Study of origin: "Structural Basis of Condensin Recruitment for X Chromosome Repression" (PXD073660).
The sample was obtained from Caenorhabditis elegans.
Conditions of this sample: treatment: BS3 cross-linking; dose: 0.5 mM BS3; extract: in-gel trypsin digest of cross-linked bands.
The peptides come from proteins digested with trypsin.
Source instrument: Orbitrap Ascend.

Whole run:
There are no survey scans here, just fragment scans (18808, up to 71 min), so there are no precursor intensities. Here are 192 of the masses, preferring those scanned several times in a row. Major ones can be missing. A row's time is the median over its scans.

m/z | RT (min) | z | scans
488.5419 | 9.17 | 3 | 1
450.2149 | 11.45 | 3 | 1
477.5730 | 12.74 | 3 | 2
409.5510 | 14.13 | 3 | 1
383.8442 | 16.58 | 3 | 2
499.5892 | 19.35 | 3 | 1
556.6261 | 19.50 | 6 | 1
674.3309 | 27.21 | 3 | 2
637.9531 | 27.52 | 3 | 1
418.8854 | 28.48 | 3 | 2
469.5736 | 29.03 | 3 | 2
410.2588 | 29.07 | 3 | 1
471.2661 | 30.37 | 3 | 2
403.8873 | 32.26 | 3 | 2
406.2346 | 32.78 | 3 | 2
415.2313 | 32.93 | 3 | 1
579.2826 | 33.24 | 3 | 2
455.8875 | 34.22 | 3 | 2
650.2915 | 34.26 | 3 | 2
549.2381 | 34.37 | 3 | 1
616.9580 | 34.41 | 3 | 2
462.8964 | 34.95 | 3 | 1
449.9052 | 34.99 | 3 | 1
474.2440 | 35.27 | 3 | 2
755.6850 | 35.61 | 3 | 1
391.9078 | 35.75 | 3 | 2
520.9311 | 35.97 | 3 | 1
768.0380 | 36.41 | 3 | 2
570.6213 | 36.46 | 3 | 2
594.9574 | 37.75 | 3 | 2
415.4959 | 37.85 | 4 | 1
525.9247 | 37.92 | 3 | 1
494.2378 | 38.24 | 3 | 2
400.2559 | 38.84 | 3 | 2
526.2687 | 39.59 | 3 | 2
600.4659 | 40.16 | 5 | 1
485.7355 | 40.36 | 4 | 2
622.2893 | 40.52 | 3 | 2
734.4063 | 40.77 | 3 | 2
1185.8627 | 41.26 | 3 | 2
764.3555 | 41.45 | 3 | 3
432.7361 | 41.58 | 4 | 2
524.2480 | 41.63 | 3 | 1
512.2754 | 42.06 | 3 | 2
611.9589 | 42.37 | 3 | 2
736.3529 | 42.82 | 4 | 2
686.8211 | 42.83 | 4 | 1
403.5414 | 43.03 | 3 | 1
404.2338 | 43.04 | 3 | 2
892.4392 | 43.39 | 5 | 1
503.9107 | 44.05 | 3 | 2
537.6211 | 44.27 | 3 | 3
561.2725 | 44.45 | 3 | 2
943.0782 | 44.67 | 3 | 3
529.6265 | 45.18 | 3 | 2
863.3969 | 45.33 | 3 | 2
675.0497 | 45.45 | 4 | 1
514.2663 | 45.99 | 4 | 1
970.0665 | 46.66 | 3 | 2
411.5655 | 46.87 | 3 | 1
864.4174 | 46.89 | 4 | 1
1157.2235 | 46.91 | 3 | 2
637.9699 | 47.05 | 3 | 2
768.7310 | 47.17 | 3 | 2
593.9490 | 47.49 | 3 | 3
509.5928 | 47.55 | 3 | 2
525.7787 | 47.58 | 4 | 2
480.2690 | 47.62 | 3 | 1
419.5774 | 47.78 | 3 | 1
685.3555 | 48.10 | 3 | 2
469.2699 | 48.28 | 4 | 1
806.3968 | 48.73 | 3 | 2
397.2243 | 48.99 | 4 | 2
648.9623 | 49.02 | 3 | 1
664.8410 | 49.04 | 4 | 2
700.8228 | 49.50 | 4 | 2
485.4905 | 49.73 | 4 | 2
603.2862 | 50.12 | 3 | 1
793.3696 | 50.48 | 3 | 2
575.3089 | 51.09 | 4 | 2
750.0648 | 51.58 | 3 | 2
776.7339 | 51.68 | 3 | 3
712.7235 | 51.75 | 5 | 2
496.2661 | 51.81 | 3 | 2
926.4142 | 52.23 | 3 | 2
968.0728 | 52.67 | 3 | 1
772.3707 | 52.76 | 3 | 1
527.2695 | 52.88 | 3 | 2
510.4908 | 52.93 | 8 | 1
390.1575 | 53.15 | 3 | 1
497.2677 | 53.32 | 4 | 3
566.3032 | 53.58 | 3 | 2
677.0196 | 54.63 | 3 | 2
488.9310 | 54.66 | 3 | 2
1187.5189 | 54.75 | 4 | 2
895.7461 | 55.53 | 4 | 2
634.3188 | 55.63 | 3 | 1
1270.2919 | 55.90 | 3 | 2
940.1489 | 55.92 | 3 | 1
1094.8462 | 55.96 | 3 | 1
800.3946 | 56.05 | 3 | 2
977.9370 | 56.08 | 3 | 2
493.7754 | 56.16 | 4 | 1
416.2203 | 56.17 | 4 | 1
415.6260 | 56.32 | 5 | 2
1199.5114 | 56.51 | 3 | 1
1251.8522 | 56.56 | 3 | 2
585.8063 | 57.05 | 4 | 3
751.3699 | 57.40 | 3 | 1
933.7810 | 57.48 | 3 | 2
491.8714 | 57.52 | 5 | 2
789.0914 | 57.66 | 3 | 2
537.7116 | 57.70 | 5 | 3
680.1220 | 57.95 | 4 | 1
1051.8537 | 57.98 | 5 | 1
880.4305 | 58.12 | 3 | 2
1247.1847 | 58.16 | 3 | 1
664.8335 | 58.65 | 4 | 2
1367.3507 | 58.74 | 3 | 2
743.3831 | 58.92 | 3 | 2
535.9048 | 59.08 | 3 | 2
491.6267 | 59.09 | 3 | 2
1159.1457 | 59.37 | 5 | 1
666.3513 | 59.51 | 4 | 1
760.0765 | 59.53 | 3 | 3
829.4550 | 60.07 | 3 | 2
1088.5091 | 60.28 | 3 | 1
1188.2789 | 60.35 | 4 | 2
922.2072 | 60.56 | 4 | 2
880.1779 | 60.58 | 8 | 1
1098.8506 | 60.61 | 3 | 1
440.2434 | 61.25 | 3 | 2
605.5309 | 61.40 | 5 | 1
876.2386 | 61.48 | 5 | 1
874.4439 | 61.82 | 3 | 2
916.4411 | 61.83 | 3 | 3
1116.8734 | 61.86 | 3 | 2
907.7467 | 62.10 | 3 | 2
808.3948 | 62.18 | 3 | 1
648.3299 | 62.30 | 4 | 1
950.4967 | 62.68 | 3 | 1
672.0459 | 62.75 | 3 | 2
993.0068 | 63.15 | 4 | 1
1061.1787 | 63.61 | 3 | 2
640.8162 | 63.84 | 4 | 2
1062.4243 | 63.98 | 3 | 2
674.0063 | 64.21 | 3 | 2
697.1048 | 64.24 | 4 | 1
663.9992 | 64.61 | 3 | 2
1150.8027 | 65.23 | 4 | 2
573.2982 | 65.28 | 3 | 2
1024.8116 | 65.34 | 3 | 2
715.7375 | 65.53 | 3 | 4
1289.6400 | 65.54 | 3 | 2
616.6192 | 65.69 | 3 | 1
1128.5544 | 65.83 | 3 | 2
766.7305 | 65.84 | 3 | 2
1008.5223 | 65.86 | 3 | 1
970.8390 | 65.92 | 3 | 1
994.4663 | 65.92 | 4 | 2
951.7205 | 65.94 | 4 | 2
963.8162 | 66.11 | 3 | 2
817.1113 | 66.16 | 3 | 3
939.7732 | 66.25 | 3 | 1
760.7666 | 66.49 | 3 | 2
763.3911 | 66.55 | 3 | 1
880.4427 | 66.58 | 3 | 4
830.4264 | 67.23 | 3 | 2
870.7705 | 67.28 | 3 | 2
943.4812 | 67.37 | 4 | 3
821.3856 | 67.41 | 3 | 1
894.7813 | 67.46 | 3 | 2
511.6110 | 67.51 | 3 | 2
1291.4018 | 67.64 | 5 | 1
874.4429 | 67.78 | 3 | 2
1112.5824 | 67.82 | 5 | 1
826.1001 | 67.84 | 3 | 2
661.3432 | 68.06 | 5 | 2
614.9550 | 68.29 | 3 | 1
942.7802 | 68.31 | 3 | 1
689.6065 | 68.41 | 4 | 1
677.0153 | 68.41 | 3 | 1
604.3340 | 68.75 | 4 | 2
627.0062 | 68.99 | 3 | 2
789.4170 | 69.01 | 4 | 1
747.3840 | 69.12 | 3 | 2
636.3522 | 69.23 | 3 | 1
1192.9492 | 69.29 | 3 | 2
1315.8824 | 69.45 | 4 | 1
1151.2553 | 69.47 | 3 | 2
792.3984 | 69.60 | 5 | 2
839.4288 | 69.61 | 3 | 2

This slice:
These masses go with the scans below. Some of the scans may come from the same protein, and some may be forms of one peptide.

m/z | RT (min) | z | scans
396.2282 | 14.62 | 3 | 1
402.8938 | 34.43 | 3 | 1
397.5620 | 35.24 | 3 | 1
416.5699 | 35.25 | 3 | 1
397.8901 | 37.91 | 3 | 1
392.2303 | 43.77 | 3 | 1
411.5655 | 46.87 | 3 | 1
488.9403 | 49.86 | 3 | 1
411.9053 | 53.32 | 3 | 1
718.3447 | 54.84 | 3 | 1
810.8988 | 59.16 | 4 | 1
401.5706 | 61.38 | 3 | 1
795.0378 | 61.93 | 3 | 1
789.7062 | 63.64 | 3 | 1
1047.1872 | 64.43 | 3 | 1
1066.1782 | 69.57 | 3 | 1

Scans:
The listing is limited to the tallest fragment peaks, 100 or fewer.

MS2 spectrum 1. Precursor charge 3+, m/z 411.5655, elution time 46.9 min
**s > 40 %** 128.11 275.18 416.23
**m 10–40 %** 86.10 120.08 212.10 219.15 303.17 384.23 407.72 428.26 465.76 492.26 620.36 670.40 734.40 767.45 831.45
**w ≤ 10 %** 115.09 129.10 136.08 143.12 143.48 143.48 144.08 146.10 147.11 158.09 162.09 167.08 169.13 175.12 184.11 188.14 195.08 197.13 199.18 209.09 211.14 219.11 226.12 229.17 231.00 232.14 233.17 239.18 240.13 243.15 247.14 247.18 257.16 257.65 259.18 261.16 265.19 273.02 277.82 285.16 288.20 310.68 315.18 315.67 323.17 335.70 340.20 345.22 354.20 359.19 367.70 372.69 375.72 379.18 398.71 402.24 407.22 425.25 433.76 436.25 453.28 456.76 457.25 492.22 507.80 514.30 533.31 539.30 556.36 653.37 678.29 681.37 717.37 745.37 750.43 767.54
Peptide call: (ac)-LFVPNKLM(ox)GR
Confidence in the match: 85%
Identified fragments: y7(2+) = 416.23, a1 = 128.11, a2 = 275.18, y8(2+) = 465.76, b2 = 303.17, b3-18 = 384.23, y4 = 492.26, y7 = 831.45, F immonium = 120.08, y6 = 734.40, L/I immonium = 86.10, internal-FV-28 = 219.15, y5 = 620.36, y7-17(2+) = 407.72, y7-64 = 767.45, internal-PN = 212.10, y4-64 = 428.26, y6-64 = 670.40, y5-64 = 556.36, y6(2+) = 367.70, y3-64 = 315.18, y3 = 379.18, y8-64(2+) = 433.76, internal-PNK = 340.20, y1 = 175.12, b2-18 = 285.16, y9(2+) = 539.30, y2 = 232.14, internal-FV = 247.14, internal-PN-28 = 184.11, y6-17(2+) = 359.19, y5(2+) = 310.68, y6-64(2+) = 335.70, internal-VP-28 = 169.13, internal-NK = 243.15, internal-PNKL = 453.28, internal-VP = 197.13, y6-17 = 717.37, y8-17(2+) = 457.25, b3 = 402.24, y7(3+) = 277.82, y1-17 = 158.09

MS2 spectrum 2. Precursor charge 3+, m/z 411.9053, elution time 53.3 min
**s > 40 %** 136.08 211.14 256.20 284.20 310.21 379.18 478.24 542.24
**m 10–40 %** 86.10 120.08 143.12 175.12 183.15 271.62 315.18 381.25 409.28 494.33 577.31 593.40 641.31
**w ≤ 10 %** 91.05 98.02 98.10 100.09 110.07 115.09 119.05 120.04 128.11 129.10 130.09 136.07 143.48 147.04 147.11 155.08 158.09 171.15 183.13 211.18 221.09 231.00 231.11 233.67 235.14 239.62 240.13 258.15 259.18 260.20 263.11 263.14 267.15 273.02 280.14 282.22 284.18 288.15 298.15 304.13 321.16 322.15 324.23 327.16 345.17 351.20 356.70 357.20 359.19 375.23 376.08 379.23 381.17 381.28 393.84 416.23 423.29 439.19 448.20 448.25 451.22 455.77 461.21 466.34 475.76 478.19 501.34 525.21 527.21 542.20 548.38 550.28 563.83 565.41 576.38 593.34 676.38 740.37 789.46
Peptide call: (cam)-LLPIVVYGM(ox)R
Confidence in the match: 55%
Identified fragments: y4-64 = 478.24, y4 = 542.24, a2 = 256.20, internal-PIV = 310.21, Y immonium = 136.08, b2 = 284.20, y3 = 379.18, internal-LP = 211.14, internal-LP-28 = 183.15, y3-64 = 315.18, y5-64 = 577.31, a1 = 143.12, y5 = 641.31, b4 = 494.33, b5 = 593.40, y4(2+) = 271.62, y1 = 175.12, internal-PIVV = 409.28, b3 = 381.25, L/I immonium = 86.10, y6 = 740.37, internal-VY-28 = 235.14, y6-64 = 676.38, a4 = 466.34, y1-17 = 158.09, y5(2+) = 321.16, y2 = 322.15, a5 = 565.41, y8(2+) = 475.76, y4-17 = 525.21, internal-VY = 263.14, internal-LPI = 324.23, y7-64 = 789.46, y4-17(2+) = 263.11, y2-64 = 258.15, internal-LPIV = 423.29, y4-64(2+) = 239.62, internal-YG = 221.09

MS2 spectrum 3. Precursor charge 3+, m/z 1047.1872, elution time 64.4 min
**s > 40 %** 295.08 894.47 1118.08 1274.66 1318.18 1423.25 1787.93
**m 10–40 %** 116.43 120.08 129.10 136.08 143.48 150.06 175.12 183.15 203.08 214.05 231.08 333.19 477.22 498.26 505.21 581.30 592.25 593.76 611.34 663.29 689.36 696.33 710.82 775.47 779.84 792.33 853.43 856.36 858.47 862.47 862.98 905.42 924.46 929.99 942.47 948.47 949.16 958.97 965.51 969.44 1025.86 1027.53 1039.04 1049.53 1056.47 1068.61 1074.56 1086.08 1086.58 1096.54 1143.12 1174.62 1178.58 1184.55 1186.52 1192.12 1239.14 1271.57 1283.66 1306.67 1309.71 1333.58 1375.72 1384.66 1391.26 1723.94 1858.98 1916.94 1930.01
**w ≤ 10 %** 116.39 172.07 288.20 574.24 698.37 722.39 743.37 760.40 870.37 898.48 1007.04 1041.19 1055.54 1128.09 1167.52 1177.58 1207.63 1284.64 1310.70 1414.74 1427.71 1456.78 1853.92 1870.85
Peptide call: MM(diox)PLSAEISAFAAPSFFSAM(ox)TKSSSILLR
Confidence in the match: 60%
Other possibilities: M(diox)MPLSAEISAFAAPSFFSAM(ox)TKSSSILLR, probability 30%
The site of the modification is ambiguous.
Identified fragments, taking the likeliest candidate: b2 = 295.08, y27(2+) = 1423.25, y16(2+) = 894.47, y16 = 1787.93, y21(2+) = 1118.08, y24(2+) = 1274.66, y25(2+) = 1318.18, precursor-64(3+) = 1025.86, y19(2+) = 1039.04, y16-64 = 1723.94, b4 = 505.21, y22(2+) = 1174.62, y17(2+) = 929.99, y20(2+) = 1074.56, y18(2+) = 965.51, y23(2+) = 1239.14, y1 = 175.12, y27(3+) = 949.16, F immonium = 120.08, y16-64(2+)+i = 862.98, b5 = 592.25, b7 = 792.33, y12 = 1309.71, internal-PLSAE = 498.26, b8 = 905.42, y21-64(2+)+i = 1086.58, internal-PLSAEI = 611.34, y16-64(2+) = 862.47, y7 = 775.47, a4 = 477.22, y17 = 1858.98, b6 = 663.29, y18 = 1930.01, y21-64(2+) = 1086.08, y19-64(2+) = 1007.04, y13 = 1456.78, precursor-18(3+) = 1041.19, y2 = 288.20, y27-17(2+) = 1414.74, b5-18 = 574.24

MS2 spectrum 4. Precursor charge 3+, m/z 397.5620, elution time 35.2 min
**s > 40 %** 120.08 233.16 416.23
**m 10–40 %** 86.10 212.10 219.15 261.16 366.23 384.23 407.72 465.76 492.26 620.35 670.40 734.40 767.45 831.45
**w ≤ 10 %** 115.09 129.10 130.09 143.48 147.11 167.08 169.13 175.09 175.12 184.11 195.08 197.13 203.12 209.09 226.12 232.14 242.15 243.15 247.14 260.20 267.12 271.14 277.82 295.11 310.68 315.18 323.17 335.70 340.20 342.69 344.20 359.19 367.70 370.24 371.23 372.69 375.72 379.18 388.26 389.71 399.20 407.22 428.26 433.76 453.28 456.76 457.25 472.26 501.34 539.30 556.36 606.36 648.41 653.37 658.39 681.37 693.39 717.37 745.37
Compared with scan 1, this peptide measures about 42.01 Da lighter. Shared peaks include that scan's y5(2+), y6, y6(2+), y7, y7(2+), y7(3+), y8(2+) and y9(2+). Shifted by that mass: scan 1's b2 to 261.16.
Peptide call: LFVPNKLM(ox)GR
Confidence in the match: 99%
Identified fragments: y7(2+) = 416.23, a2 = 233.16, F immonium = 120.08, b2 = 261.16, y8(2+) = 465.76, L/I immonium = 86.10, y7-64(2+) = 384.23, y6 = 734.40, y4 = 492.26, y5 = 620.35, y7 = 831.45, y6-64 = 670.40, internal-PN = 212.10, internal-FV-28 = 219.15, y7-64 = 767.45, y7-17(2+) = 407.72, y5-64 = 556.36, y6(2+) = 367.70, y4-64 = 428.26, y8-64(2+) = 433.76, y3 = 379.18, y3-64 = 315.18, y9(2+) = 539.30, internal-PNK = 340.20, internal-PN-28 = 184.11, y2 = 232.14, y5(2+) = 310.68, internal-VP-28 = 169.13, y7(3+) = 277.82, internal-FV = 247.14, internal-NK = 243.15, internal-VP = 197.13, y8-17(2+) = 457.25, y6-17(2+) = 359.19, y1 = 175.12, y6-64(2+) = 335.70, internal-PNKL = 453.28, y6-17 = 717.37, internal-FVP = 344.20

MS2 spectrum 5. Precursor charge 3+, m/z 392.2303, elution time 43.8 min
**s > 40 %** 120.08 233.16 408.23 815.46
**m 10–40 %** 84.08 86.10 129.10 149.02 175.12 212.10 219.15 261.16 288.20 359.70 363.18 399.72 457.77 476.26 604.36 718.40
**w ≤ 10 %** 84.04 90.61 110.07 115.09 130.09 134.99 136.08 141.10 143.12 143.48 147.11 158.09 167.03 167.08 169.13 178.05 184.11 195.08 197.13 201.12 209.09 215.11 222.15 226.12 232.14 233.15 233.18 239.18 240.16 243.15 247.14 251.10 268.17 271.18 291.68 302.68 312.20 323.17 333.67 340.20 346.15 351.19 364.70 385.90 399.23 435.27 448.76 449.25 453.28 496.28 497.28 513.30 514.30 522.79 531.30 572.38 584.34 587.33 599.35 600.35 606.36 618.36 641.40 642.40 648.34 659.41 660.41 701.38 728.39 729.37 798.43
Compared with scan 4, this peptide measures about 16.00 Da lighter. Recurring here: scan 4's b2, y1 and y2. Shifted by that mass, divided by the ion's charge: scan 4's y3 to 363.18, y4 to 476.26, y5 to 604.36, y5(2+) to 302.68, y6 to 718.40.
Peptide call: LFVPNKLMGR
Confidence in the match: 99%
Identified fragments: y7(2+) = 408.23, a2 = 233.16, F immonium = 120.08, y7 = 815.46, L/I immonium = 86.10, y8(2+) = 457.77, y4 = 476.26, y6 = 718.40, b2 = 261.16, y5 = 604.36, y3 = 363.18, internal-FV-28 = 219.15, K-17 immonium = 84.08, y7-17(2+) = 399.72, y1 = 175.12, internal-PN = 212.10, y6(2+) = 359.70, internal-PNK = 340.20, y9(2+) = 531.30, y2 = 232.14, y6-17 = 701.38, internal-PNKL = 453.28, internal-VP-28 = 169.13, internal-PN-28 = 184.11, internal-FV = 247.14, y7-17 = 798.43, internal-NK = 243.15, y8-17(2+) = 449.25, y6-17(2+) = 351.19, internal-VP = 197.13, y1-17 = 158.09, y2-17 = 215.11, y5(2+) = 302.68, y5-17 = 587.33, y3-17 = 346.15, y9-17(2+) = 522.79

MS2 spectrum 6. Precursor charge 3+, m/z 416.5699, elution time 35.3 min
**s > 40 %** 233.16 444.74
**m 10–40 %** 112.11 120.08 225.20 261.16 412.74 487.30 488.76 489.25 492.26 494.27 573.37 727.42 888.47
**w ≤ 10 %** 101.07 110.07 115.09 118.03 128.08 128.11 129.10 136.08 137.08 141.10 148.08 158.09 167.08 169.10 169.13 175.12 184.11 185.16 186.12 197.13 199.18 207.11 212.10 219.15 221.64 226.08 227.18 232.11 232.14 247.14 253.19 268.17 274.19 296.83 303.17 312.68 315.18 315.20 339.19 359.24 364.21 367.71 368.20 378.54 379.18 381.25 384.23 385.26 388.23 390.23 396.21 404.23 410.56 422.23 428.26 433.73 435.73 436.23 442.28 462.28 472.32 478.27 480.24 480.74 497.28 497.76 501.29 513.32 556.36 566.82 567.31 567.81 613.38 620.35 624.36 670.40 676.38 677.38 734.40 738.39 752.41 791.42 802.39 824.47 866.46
Relative to scan 4, this peptide measures about 57.02 Da heavier. Shared peaks include scan 4's b2, y1, y2, y3 and y4. Moved by the same mass, divided by the ion's charge: scan 4's y5 to 677.38, y5(2+) to 339.19, y6 to 791.42, y6(2+) to 396.21, y7 to 888.47.
Peptide call: LFVPNK(cam)LM(ox)GR
Confidence in the match: 90%
Identified fragments: y7(2+) = 444.74, a2 = 233.16, y7-64(2+) = 412.74, b2 = 261.16, y8(2+) = 494.27, F immonium = 120.08, y7 = 888.47, y4 = 492.26, y6-64 = 727.42, y6 = 791.42, y1 = 175.12, y7-64 = 824.47, y7-17(2+) = 436.23, internal-FV-28 = 219.15, y6(2+) = 396.21, internal-PN = 212.10, y5 = 677.38, y8-64(2+) = 462.28, y5-64 = 613.38, y9(2+) = 567.81, y4-64 = 428.26, y3 = 379.18, y3-64 = 315.18, y2 = 232.14, internal-VP-28 = 169.13, y7(3+) = 296.83, y6-64(2+) = 364.21, precursor-18(3+) = 410.56, internal-PN-28 = 184.11, internal-FV = 247.14, y5(2+) = 339.19, y1-17 = 158.09, internal-VP = 197.13

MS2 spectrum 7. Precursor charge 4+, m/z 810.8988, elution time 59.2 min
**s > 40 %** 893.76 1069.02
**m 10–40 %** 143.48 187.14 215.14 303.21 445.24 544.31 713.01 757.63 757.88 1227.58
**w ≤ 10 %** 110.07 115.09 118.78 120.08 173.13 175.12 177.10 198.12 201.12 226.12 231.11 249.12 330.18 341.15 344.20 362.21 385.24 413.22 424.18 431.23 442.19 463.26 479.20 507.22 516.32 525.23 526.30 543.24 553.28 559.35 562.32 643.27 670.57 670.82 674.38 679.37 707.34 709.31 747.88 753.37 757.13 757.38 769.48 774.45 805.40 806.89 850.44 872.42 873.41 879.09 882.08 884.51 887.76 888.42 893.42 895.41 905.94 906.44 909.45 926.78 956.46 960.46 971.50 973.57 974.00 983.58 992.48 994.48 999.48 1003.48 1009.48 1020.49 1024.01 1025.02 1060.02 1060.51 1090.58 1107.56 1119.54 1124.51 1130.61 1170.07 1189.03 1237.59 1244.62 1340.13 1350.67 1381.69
Peptide call: TIFTVPQDTTPGATSNDLHHLVSVMC(cam)DKR
Confidence in the match: 99%
Identified fragments: y24(3+) = 893.76, y19(2+) = 1069.02, a2 = 187.14, b4-18 = 445.24, y2 = 303.21, b2 = 215.14, b5-18 = 544.31, y19(3+) = 713.01, y22(2+) = 1227.58, y25(3+) = 926.78, internal-PQD = 341.15, internal-PQ = 226.12, y20(2+) = 1119.54, y21(2+) = 1170.07, y27(3+) = 1009.48, y10 = 1244.62, internal-FT-18 = 231.11, y8 = 994.48, internal-PQDTT = 543.24, y16(2+) = 956.46, y18(2+) = 1020.49, y7 = 895.41, y24(2+) = 1340.13, b5 = 562.32, y15(2+)+i = 906.44, F immonium = 120.08, y1 = 175.12, b4 = 463.26, internal-FT = 249.12, y19-17(2+) = 1060.51, b3 = 362.21, y15(2+) = 905.94, y12(2+) = 747.88, y13(2+) = 805.40, y9 = 1107.56, y5 = 709.31, H immonium = 110.07, internal-PQDT = 442.19, y26(3+) = 960.46, internal-PQ-28 = 198.12, internal-TV = 201.12, b3-18 = 344.20, y11 = 1381.69, y19-18(2+) = 1060.02, internal-TV-28 = 173.13

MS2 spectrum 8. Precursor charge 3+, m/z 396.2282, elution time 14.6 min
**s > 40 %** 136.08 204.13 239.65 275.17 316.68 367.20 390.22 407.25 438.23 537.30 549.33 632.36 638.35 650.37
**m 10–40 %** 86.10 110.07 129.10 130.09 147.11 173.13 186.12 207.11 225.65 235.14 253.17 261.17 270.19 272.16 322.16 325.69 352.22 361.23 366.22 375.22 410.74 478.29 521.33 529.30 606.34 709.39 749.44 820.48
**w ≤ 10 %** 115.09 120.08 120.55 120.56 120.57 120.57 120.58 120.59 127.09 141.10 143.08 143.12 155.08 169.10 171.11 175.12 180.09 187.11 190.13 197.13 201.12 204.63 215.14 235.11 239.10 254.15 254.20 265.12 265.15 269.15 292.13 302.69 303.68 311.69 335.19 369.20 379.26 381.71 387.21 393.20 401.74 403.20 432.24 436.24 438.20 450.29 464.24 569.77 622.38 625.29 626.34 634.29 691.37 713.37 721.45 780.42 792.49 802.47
Peptide call: IRHAATVAYGK
Confidence in the match: 99%
Identified fragments: y4 = 438.23, b3 = 407.25, y2 = 204.13, Y immonium = 136.08, y3 = 367.20, b4(2+) = 239.65, y6 = 638.35, y5 = 537.30, b5(2+) = 275.17, b6-18(2+) = 316.68, b5 = 549.33, precursor-18(3+) = 390.22, b6 = 650.37, b6-18 = 632.36, y1-18 = 129.10, b4 = 478.29, b6(2+) = 325.69, y1 = 147.11, internal-TV-28 = 173.13, L/I immonium = 86.10, b8 = 820.48, y2-18 = 186.12, b2 = 270.19, y1-17 = 130.09, b7-18(2+) = 366.22, y7 = 709.39, b2-17 = 253.17, b7(2+) = 375.22, internal-ATV = 272.16, H immonium = 110.07, b8(2+) = 410.74, internal-AY-28 = 207.11, a5 = 521.33, b7 = 749.44, internal-RHAA = 436.24, internal-TV = 201.12, a4 = 450.29, a6 = 622.38, a8 = 792.49, a7 = 721.45, y2-17 = 187.11, b2-17(2+) = 127.09, b8-18 = 802.47, a3 = 379.26, internal-AY = 235.11, b8-18(2+) = 401.74, y7-18 = 691.37, internal-VA-28 = 143.12, internal-AA-28 = 115.09, y8 = 780.42, internal-ATV-18 = 254.15, y8-18(2+) = 381.71, internal-AYG = 292.13, internal-AA = 143.08, internal-VA = 171.11, y5(2+) = 269.15

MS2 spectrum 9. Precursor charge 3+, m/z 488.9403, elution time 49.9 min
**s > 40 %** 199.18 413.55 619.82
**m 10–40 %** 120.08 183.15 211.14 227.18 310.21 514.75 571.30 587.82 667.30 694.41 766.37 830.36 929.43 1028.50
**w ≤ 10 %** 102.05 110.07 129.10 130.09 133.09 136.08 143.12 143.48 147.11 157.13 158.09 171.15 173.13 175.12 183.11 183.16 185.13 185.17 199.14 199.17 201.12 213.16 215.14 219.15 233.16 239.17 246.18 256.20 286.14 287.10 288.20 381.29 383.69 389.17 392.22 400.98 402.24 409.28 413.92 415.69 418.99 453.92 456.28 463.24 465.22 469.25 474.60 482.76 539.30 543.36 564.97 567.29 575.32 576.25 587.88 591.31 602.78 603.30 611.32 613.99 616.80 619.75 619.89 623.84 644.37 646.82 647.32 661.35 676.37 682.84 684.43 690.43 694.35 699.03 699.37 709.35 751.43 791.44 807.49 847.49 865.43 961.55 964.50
Peptide call: LLPIVVYGM(ox)RC(cam)K
Confidence in the match: 99%
Identified fragments: y10(2+) = 619.82, y10(3+) = 413.55, a2 = 199.18, internal-LP-28 = 183.15, y8(2+) = 514.75, internal-LP = 211.14, y6 = 830.36, y10-64(2+) = 587.82, b2 = 227.18, y7 = 929.43, internal-PIV = 310.21, y9(2+) = 571.30, y8 = 1028.50, y5 = 667.30, y6-64 = 766.37, y1-18 = 129.10, Y immonium = 136.08, y8-64 = 964.50, y7(2+) = 465.22, y8-64(2+) = 482.76, internal-PIVV = 409.28, y7-64 = 865.43, y6(2+) = 415.69, y1 = 147.11, internal-VV-28 = 171.15, y5-64 = 603.30, y1-17 = 130.09, y9-64(2+) = 539.30, y11(2+) = 676.37, internal-IV = 213.16, internal-IV-28 = 185.17, y6-64(2+) = 383.69, y3 = 463.24, internal-VV = 199.14

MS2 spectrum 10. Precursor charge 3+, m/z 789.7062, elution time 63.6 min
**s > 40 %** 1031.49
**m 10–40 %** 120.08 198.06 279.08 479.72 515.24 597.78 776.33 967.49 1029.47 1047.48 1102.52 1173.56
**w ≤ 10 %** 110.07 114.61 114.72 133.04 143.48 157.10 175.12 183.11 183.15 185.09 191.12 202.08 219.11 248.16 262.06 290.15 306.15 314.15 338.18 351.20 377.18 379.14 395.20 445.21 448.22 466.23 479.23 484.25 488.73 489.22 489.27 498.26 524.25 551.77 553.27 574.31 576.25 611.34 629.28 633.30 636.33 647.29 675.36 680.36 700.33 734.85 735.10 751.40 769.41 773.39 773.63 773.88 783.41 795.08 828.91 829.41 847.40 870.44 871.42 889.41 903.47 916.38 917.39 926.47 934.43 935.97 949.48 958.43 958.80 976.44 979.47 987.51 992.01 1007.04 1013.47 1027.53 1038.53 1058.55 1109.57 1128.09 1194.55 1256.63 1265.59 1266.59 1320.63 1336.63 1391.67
Peptide call: M(ox)MPLSAEISAFAAPSFFSAM(ox)TK
Confidence in the match: 75%
Other possibilities: MM(ox)PLSAEISAFAAPSFFSAM(ox)TK, probability 25%
The site of the modification is ambiguous.
Identified fragments, taking the likeliest candidate: y9 = 1031.49, F immonium = 120.08, y9-64 = 967.49, y10 = 1102.52, b7 = 776.33, y11 = 1173.56, b2 = 279.08, b10 = 1047.48, b10-18 = 1029.47, y6 = 700.33, y8 = 934.43, b9-18 = 958.43, y12 = 1320.63, y7 = 847.40, internal-AF-28 = 191.12, b8 = 889.41, internal-AF = 219.11, b4 = 489.22, y5 = 553.27, y10-64 = 1038.53, internal-PLSAE = 498.26, y10(2+) = 551.77, internal-PLSAEI = 611.34, y11-64 = 1109.57, b6 = 647.29, y9-18 = 1013.47, internal-AFA = 290.15, internal-PS = 185.09, y3 = 395.20, y8-64 = 870.44, y4 = 466.23, b13 = 1336.63, b9 = 976.44, y6-64 = 636.33, y5-64 = 489.27, y4-18 = 448.22, y7-64 = 783.41, y3-18 = 377.18, internal-PS-28 = 157.10, b6-18 = 629.28, y12-64 = 1256.63, y2 = 248.16, b11 = 1194.55, b12+i = 1266.59, b5 = 576.25, b12 = 1265.59, internal-PSFF = 479.23, internal-SAF = 306.15, y13 = 1391.67

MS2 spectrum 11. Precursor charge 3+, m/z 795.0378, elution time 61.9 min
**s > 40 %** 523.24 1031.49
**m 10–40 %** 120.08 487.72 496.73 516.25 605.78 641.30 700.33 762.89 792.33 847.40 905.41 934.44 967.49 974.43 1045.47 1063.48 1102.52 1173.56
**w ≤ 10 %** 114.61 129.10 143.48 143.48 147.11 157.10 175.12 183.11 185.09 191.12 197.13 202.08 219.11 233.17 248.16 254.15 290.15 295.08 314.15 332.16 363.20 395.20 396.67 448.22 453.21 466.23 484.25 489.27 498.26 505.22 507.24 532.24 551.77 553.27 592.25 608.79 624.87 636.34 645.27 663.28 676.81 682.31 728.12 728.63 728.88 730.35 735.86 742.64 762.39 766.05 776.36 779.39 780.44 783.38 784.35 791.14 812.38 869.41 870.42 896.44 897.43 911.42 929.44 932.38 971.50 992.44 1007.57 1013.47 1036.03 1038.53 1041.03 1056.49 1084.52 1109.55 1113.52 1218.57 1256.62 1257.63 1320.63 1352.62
Peptide call: M(diox)MPLSAEISAFAAPSFFSAM(ox)TK
Confidence in the match: 80%
Other possibilities: MM(diox)PLSAEISAFAAPSFFSAM(ox)TK, probability 10%
The site of the modification is ambiguous.
Identified fragments, taking the likeliest candidate: y9 = 1031.49, F immonium = 120.08, y9-64 = 967.49, b7 = 792.33, y10 = 1102.52, y9(2+) = 516.25, b10 = 1063.48, y11 = 1173.56, y6 = 700.33, b10-18 = 1045.47, y8 = 934.44, b9-18 = 974.43, y7 = 847.40, b8 = 905.41, y10-64 = 1038.53, b4 = 505.22, internal-FFSA = 453.21, y12 = 1320.63, b2 = 295.08, b6 = 663.28, y9-18 = 1013.47, y5 = 553.27, internal-PS = 185.09, y10(2+) = 551.77, internal-AF-28 = 191.12, b13 = 1352.62, y1-18 = 129.10, internal-AF = 219.11, b9 = 992.44, y2 = 248.16, y3 = 395.20, internal-AFA = 290.15, y6-64 = 636.34, y4 = 466.23, internal-PS-28 = 157.10, y17(2+) = 896.44, b5 = 592.25, y10-18 = 1084.52, b6-18 = 645.27, y4-18 = 448.22, y1 = 147.11, y9-18(2+) = 507.24, internal-PLSAE = 498.26, internal-PSF-18 = 314.15, internal-PSF = 332.16, y9-64(2+) = 484.25

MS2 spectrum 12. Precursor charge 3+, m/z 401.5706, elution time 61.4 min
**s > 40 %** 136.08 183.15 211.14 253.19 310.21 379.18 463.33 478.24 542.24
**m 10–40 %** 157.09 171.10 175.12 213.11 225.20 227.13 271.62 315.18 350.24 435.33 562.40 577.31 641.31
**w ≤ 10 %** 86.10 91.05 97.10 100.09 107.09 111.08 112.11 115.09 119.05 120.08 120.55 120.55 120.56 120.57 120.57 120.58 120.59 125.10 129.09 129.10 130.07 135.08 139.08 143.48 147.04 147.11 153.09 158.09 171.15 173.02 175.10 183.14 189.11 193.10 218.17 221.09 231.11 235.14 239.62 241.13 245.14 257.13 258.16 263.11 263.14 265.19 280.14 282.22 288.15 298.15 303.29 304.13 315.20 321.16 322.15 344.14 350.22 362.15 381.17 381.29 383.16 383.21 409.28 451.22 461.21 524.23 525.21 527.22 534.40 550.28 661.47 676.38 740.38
Peptide call: (+26)-LLPIVVYGM(ox)R
Confidence in the match: 85%
Identified fragments: y4-64 = 478.24, y4 = 542.24, b2 = 253.19, Y immonium = 136.08, internal-PIV = 310.21, y3 = 379.18, b4 = 463.33, internal-LP = 211.14, internal-LP-28 = 183.15, y3-64 = 315.18, y5-64 = 577.31, a2 = 225.20, b3 = 350.24, y5 = 641.31, b5 = 562.40, y4(2+) = 271.62, a4 = 435.33, y1 = 175.12, a1 = 112.11, internal-VY-28 = 235.14, internal-PIVV = 409.28, a5 = 534.40, y1-17 = 158.09, y6 = 740.38, y6-64 = 676.38, L/I immonium = 86.10, y5(2+) = 321.16, y2 = 322.15, internal-YG-28 = 193.10, y2-64 = 258.16, internal-YG = 221.09, y4-64(2+) = 239.62, y3-17 = 362.15, internal-VY = 263.14, b6 = 661.47, y4-17 = 525.21, y4-17(2+) = 263.11, y4-18 = 524.23

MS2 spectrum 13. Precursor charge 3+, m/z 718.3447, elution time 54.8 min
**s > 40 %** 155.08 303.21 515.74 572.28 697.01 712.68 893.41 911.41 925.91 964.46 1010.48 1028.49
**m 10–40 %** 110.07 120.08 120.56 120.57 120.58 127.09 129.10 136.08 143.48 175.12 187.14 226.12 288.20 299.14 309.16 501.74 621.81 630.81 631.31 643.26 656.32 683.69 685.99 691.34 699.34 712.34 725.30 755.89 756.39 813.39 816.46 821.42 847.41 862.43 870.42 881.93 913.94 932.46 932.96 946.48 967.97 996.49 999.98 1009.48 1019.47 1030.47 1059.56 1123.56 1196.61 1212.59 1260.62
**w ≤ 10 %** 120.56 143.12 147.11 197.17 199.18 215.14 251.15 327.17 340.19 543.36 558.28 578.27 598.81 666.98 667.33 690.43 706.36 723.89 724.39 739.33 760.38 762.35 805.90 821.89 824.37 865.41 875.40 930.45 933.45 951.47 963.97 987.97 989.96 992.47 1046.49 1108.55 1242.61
Peptide call: PGATSNDLHHLVSVM(ox)C(cam)DKR
Confidence in the match: 99%
Identified fragments: y2 = 303.21, precursor-64(3+) = 697.01, y8 = 1010.48, y18(2+) = 1028.49, precursor-17(3+) = 712.68, y16(2+) = 964.46, y7 = 911.41, b9 = 893.41, b11(2+) = 572.28, b17(2+) = 925.91, b10(2+) = 515.74, b2 = 155.08, precursor-18(3+) = 712.34, H immonium = 110.07, y1 = 175.12, b3 = 226.12, y18-64(2+) = 996.49, y15(2+) = 913.94, b12(2+) = 621.81, y9 = 1123.56, y17(2+) = 999.98, y8-64 = 946.48, y7-64 = 847.41, y12(2+)+i = 756.39, y10(2+)+i = 631.31, y10(2+) = 630.81, b7 = 643.26, y12(2+) = 755.89, y16-64(2+)+i = 932.96, y11(2+) = 699.34, y14(2+) = 870.42, y9-64 = 1059.56, y15-64(2+) = 881.93, y10 = 1260.62, y5 = 725.30, b10 = 1030.47, a2 = 127.09, b13-18(2+) = 656.32, y16-64(2+) = 932.46, y17-64(2+) = 967.97, b4-18 = 309.16, y18(3+) = 685.99, y13(2+) = 813.39, internal-LH = 251.15, y6 = 824.37, a9 = 865.41, y4 = 578.27, b4 = 327.17, b9-18 = 875.40, b12 = 1242.61, b18(2+) = 989.96, b14-17(2+) = 706.36, y10-64(2+) = 598.81, y17(3+) = 666.98, y6-64 = 760.38, y12-64(2+)+i = 724.39, b8-17 = 739.33, y12-64(2+) = 723.89, y8-18 = 992.47

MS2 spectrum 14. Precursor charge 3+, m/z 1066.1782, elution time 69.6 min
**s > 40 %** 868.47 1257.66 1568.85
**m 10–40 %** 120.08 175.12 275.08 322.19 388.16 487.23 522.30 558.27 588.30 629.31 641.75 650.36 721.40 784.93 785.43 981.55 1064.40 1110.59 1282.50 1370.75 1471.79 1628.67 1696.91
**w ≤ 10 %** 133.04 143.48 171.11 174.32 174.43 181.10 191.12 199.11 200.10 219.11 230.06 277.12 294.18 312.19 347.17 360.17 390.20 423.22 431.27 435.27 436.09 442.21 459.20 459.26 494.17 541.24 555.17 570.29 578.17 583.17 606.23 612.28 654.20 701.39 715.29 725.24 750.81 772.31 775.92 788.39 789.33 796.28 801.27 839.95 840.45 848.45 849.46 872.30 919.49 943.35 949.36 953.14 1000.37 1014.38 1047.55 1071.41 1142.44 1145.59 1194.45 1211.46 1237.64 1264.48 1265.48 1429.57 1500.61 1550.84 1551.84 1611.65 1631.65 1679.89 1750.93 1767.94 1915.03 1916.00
Peptide call: C(cam)NLVAAC(cam)C(cam)DFAFAQPTLFELFAQSLFR
Confidence in the match: 99%
Identified fragments: y13 = 1568.85, y10 = 1257.66, y7 = 868.47, F immonium = 120.08, y6 = 721.40, y9 = 1110.59, b3 = 388.16, y8 = 981.55, b11 = 1282.50, y4 = 522.30, y13(2+)+i = 785.43, y5 = 650.36, b14 = 1628.67, b6 = 629.31, b4 = 487.23, y13(2+) = 784.93, b2 = 275.08, y2 = 322.19, b9 = 1064.40, y11 = 1370.75, internal-PTLFE = 588.30, y14 = 1696.91, y1 = 175.12, y12 = 1471.79, b5 = 558.27, y13-18+i = 1551.84, internal-PT-18 = 181.10, internal-FA = 219.11, y13-18 = 1550.84, y14-18(2+)+i = 840.45, internal-PTL-18 = 294.18, b13 = 1500.61, y15 = 1767.94, b6-17 = 612.28, b10 = 1211.46, b12 = 1429.57, b11-17 = 1265.48, internal-PTLFEL = 701.39, y3 = 435.27, internal-FA-28 = 191.12, internal-FAQ = 347.17, y14-18(2+) = 839.95, internal-C(cam)C(cam)D = 436.09, y14-17 = 1679.89, b7 = 789.33, internal-PT = 199.11, internal-PTL = 312.19, internal-AQ = 200.10, internal-VA = 171.11, internal-LFE = 390.20, internal-C(cam)C(cam)DF = 583.17, b5-17 = 541.24, internal-C(cam)DFA = 494.17, b14-17 = 1611.65, a1 = 133.04, a3 = 360.17, b10-17 = 1194.45, b8 = 949.36, internal-PTLF = 459.26, b7-17 = 772.31, internal-FE = 277.12, y13-18(2+) = 775.92, b11-18 = 1264.48

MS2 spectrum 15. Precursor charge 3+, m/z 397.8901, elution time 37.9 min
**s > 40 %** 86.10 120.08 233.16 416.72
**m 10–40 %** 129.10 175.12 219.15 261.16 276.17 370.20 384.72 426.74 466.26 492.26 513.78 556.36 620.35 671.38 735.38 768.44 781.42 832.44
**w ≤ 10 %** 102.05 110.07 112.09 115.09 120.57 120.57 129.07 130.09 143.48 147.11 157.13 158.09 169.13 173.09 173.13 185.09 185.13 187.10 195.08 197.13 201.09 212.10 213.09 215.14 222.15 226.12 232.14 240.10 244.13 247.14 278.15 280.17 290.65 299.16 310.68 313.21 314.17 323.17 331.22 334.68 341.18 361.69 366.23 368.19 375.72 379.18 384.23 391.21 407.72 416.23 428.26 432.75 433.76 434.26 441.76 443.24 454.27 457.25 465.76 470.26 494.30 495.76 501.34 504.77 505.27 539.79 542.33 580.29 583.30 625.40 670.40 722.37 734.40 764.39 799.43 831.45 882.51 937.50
Compared with scan 4, the neutral mass is about 0.98 Da heavier. Shared peaks include that scan's b2, y1, y2, y3, y4, y5 and y5(2+). Moved by the same mass, divided by the ion's charge: that scan's y6 to 735.38, y6(2+) to 368.19, y7 to 832.44, y7(2+) to 416.72, y7(3+) to 278.15.
Peptide call: LFVPN(deam)KLM(ox)GR
Confidence in the match: 99%
Identified fragments: y7(2+) = 416.72, a2 = 233.16, L/I immonium = 86.10, F immonium = 120.08, b2 = 261.16, y8(2+) = 466.26, y7-64(2+) = 384.72, y6 = 735.38, y7 = 832.44, y5 = 620.35, y1 = 175.12, y6-64 = 671.38, y4 = 492.26, internal-FV-28 = 219.15, y7-64 = 768.44, y5-64 = 556.36, y4-64 = 428.26, y8-64(2+) = 434.26, internal-PN(deam) = 213.09, y6(2+) = 368.19, y3 = 379.18, y5(2+) = 310.68, y9(2+) = 539.79, internal-PN(deam)-28 = 185.09, internal-VP = 197.13, y2 = 232.14, internal-PN(deam)K = 341.18, internal-VP-28 = 169.13, internal-PN(deam)KL = 454.27, internal-FV = 247.14, y1-17 = 158.09, R-17 immonium = 112.09, internal-N(deam)K = 244.13, y7(3+) = 278.15

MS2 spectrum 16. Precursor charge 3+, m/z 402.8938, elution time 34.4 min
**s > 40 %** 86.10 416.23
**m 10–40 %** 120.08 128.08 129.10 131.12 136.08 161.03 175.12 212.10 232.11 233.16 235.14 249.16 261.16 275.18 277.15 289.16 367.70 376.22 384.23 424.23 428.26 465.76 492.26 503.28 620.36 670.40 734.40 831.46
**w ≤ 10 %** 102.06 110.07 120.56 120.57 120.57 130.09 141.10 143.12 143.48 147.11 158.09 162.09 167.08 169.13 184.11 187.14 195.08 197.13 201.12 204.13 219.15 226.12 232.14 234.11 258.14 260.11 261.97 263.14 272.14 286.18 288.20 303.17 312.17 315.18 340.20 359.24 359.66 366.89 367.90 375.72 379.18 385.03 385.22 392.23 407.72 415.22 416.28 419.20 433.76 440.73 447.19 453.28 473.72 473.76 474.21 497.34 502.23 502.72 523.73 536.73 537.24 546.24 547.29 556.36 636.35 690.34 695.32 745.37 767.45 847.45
Peptide call: no confident match

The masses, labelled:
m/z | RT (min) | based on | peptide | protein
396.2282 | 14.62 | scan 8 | IRHAATVAYGK | dpy-28
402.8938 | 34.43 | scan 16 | unknown | -
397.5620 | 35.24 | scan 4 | LFVPNKLM(ox)GR | dpy-28
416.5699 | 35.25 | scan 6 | LFVPNK(cam)LM(ox)GR | dpy-28
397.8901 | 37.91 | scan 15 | LFVPN(deam)KLM(ox)GR | dpy-28
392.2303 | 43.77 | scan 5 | LFVPNKLMGR | dpy-28
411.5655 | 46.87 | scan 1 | (ac)-LFVPNKLM(ox)GR | dpy-28
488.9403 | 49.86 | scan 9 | LLPIVVYGM(ox)RC(cam)K | dpy-28
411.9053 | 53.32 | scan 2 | (cam)-LLPIVVYGM(ox)R (uncertain) | dpy-28, if the peptide is right
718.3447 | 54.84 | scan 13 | PGATSNDLHHLVSVM(ox)C(cam)DKR | dpy-28
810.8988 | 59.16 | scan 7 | TIFTVPQDTTPGATSNDLHHLVSVMC(cam)DKR | dpy-28
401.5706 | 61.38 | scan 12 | (+26)-LLPIVVYGM(ox)R | dpy-28
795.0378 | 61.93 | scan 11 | M(diox)MPLSAEISAFAAPSFFSAM(ox)TK (site uncertain) | dpy-28
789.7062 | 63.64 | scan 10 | M(ox)MPLSAEISAFAAPSFFSAM(ox)TK (site uncertain) | dpy-28
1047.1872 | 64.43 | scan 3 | MM(diox)PLSAEISAFAAPSFFSAM(ox)TKSSSILLR (site uncertain) | dpy-28
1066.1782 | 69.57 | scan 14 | C(cam)NLVAAC(cam)C(cam)DFAFAQPTLFELFAQSLFR | dpy-28

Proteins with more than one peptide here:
- Scans 1, 3, 4, 5, 6, 7, 8, 9, 10, 11, 12, 13, 14 and 15: 9 peptides of Condensin complex subunit 1 (dpy-28, Q9U2M1). These scans cover residues 1085-1135 and 1141-1207 of its 1499 residues. Scan 2 may belong here too.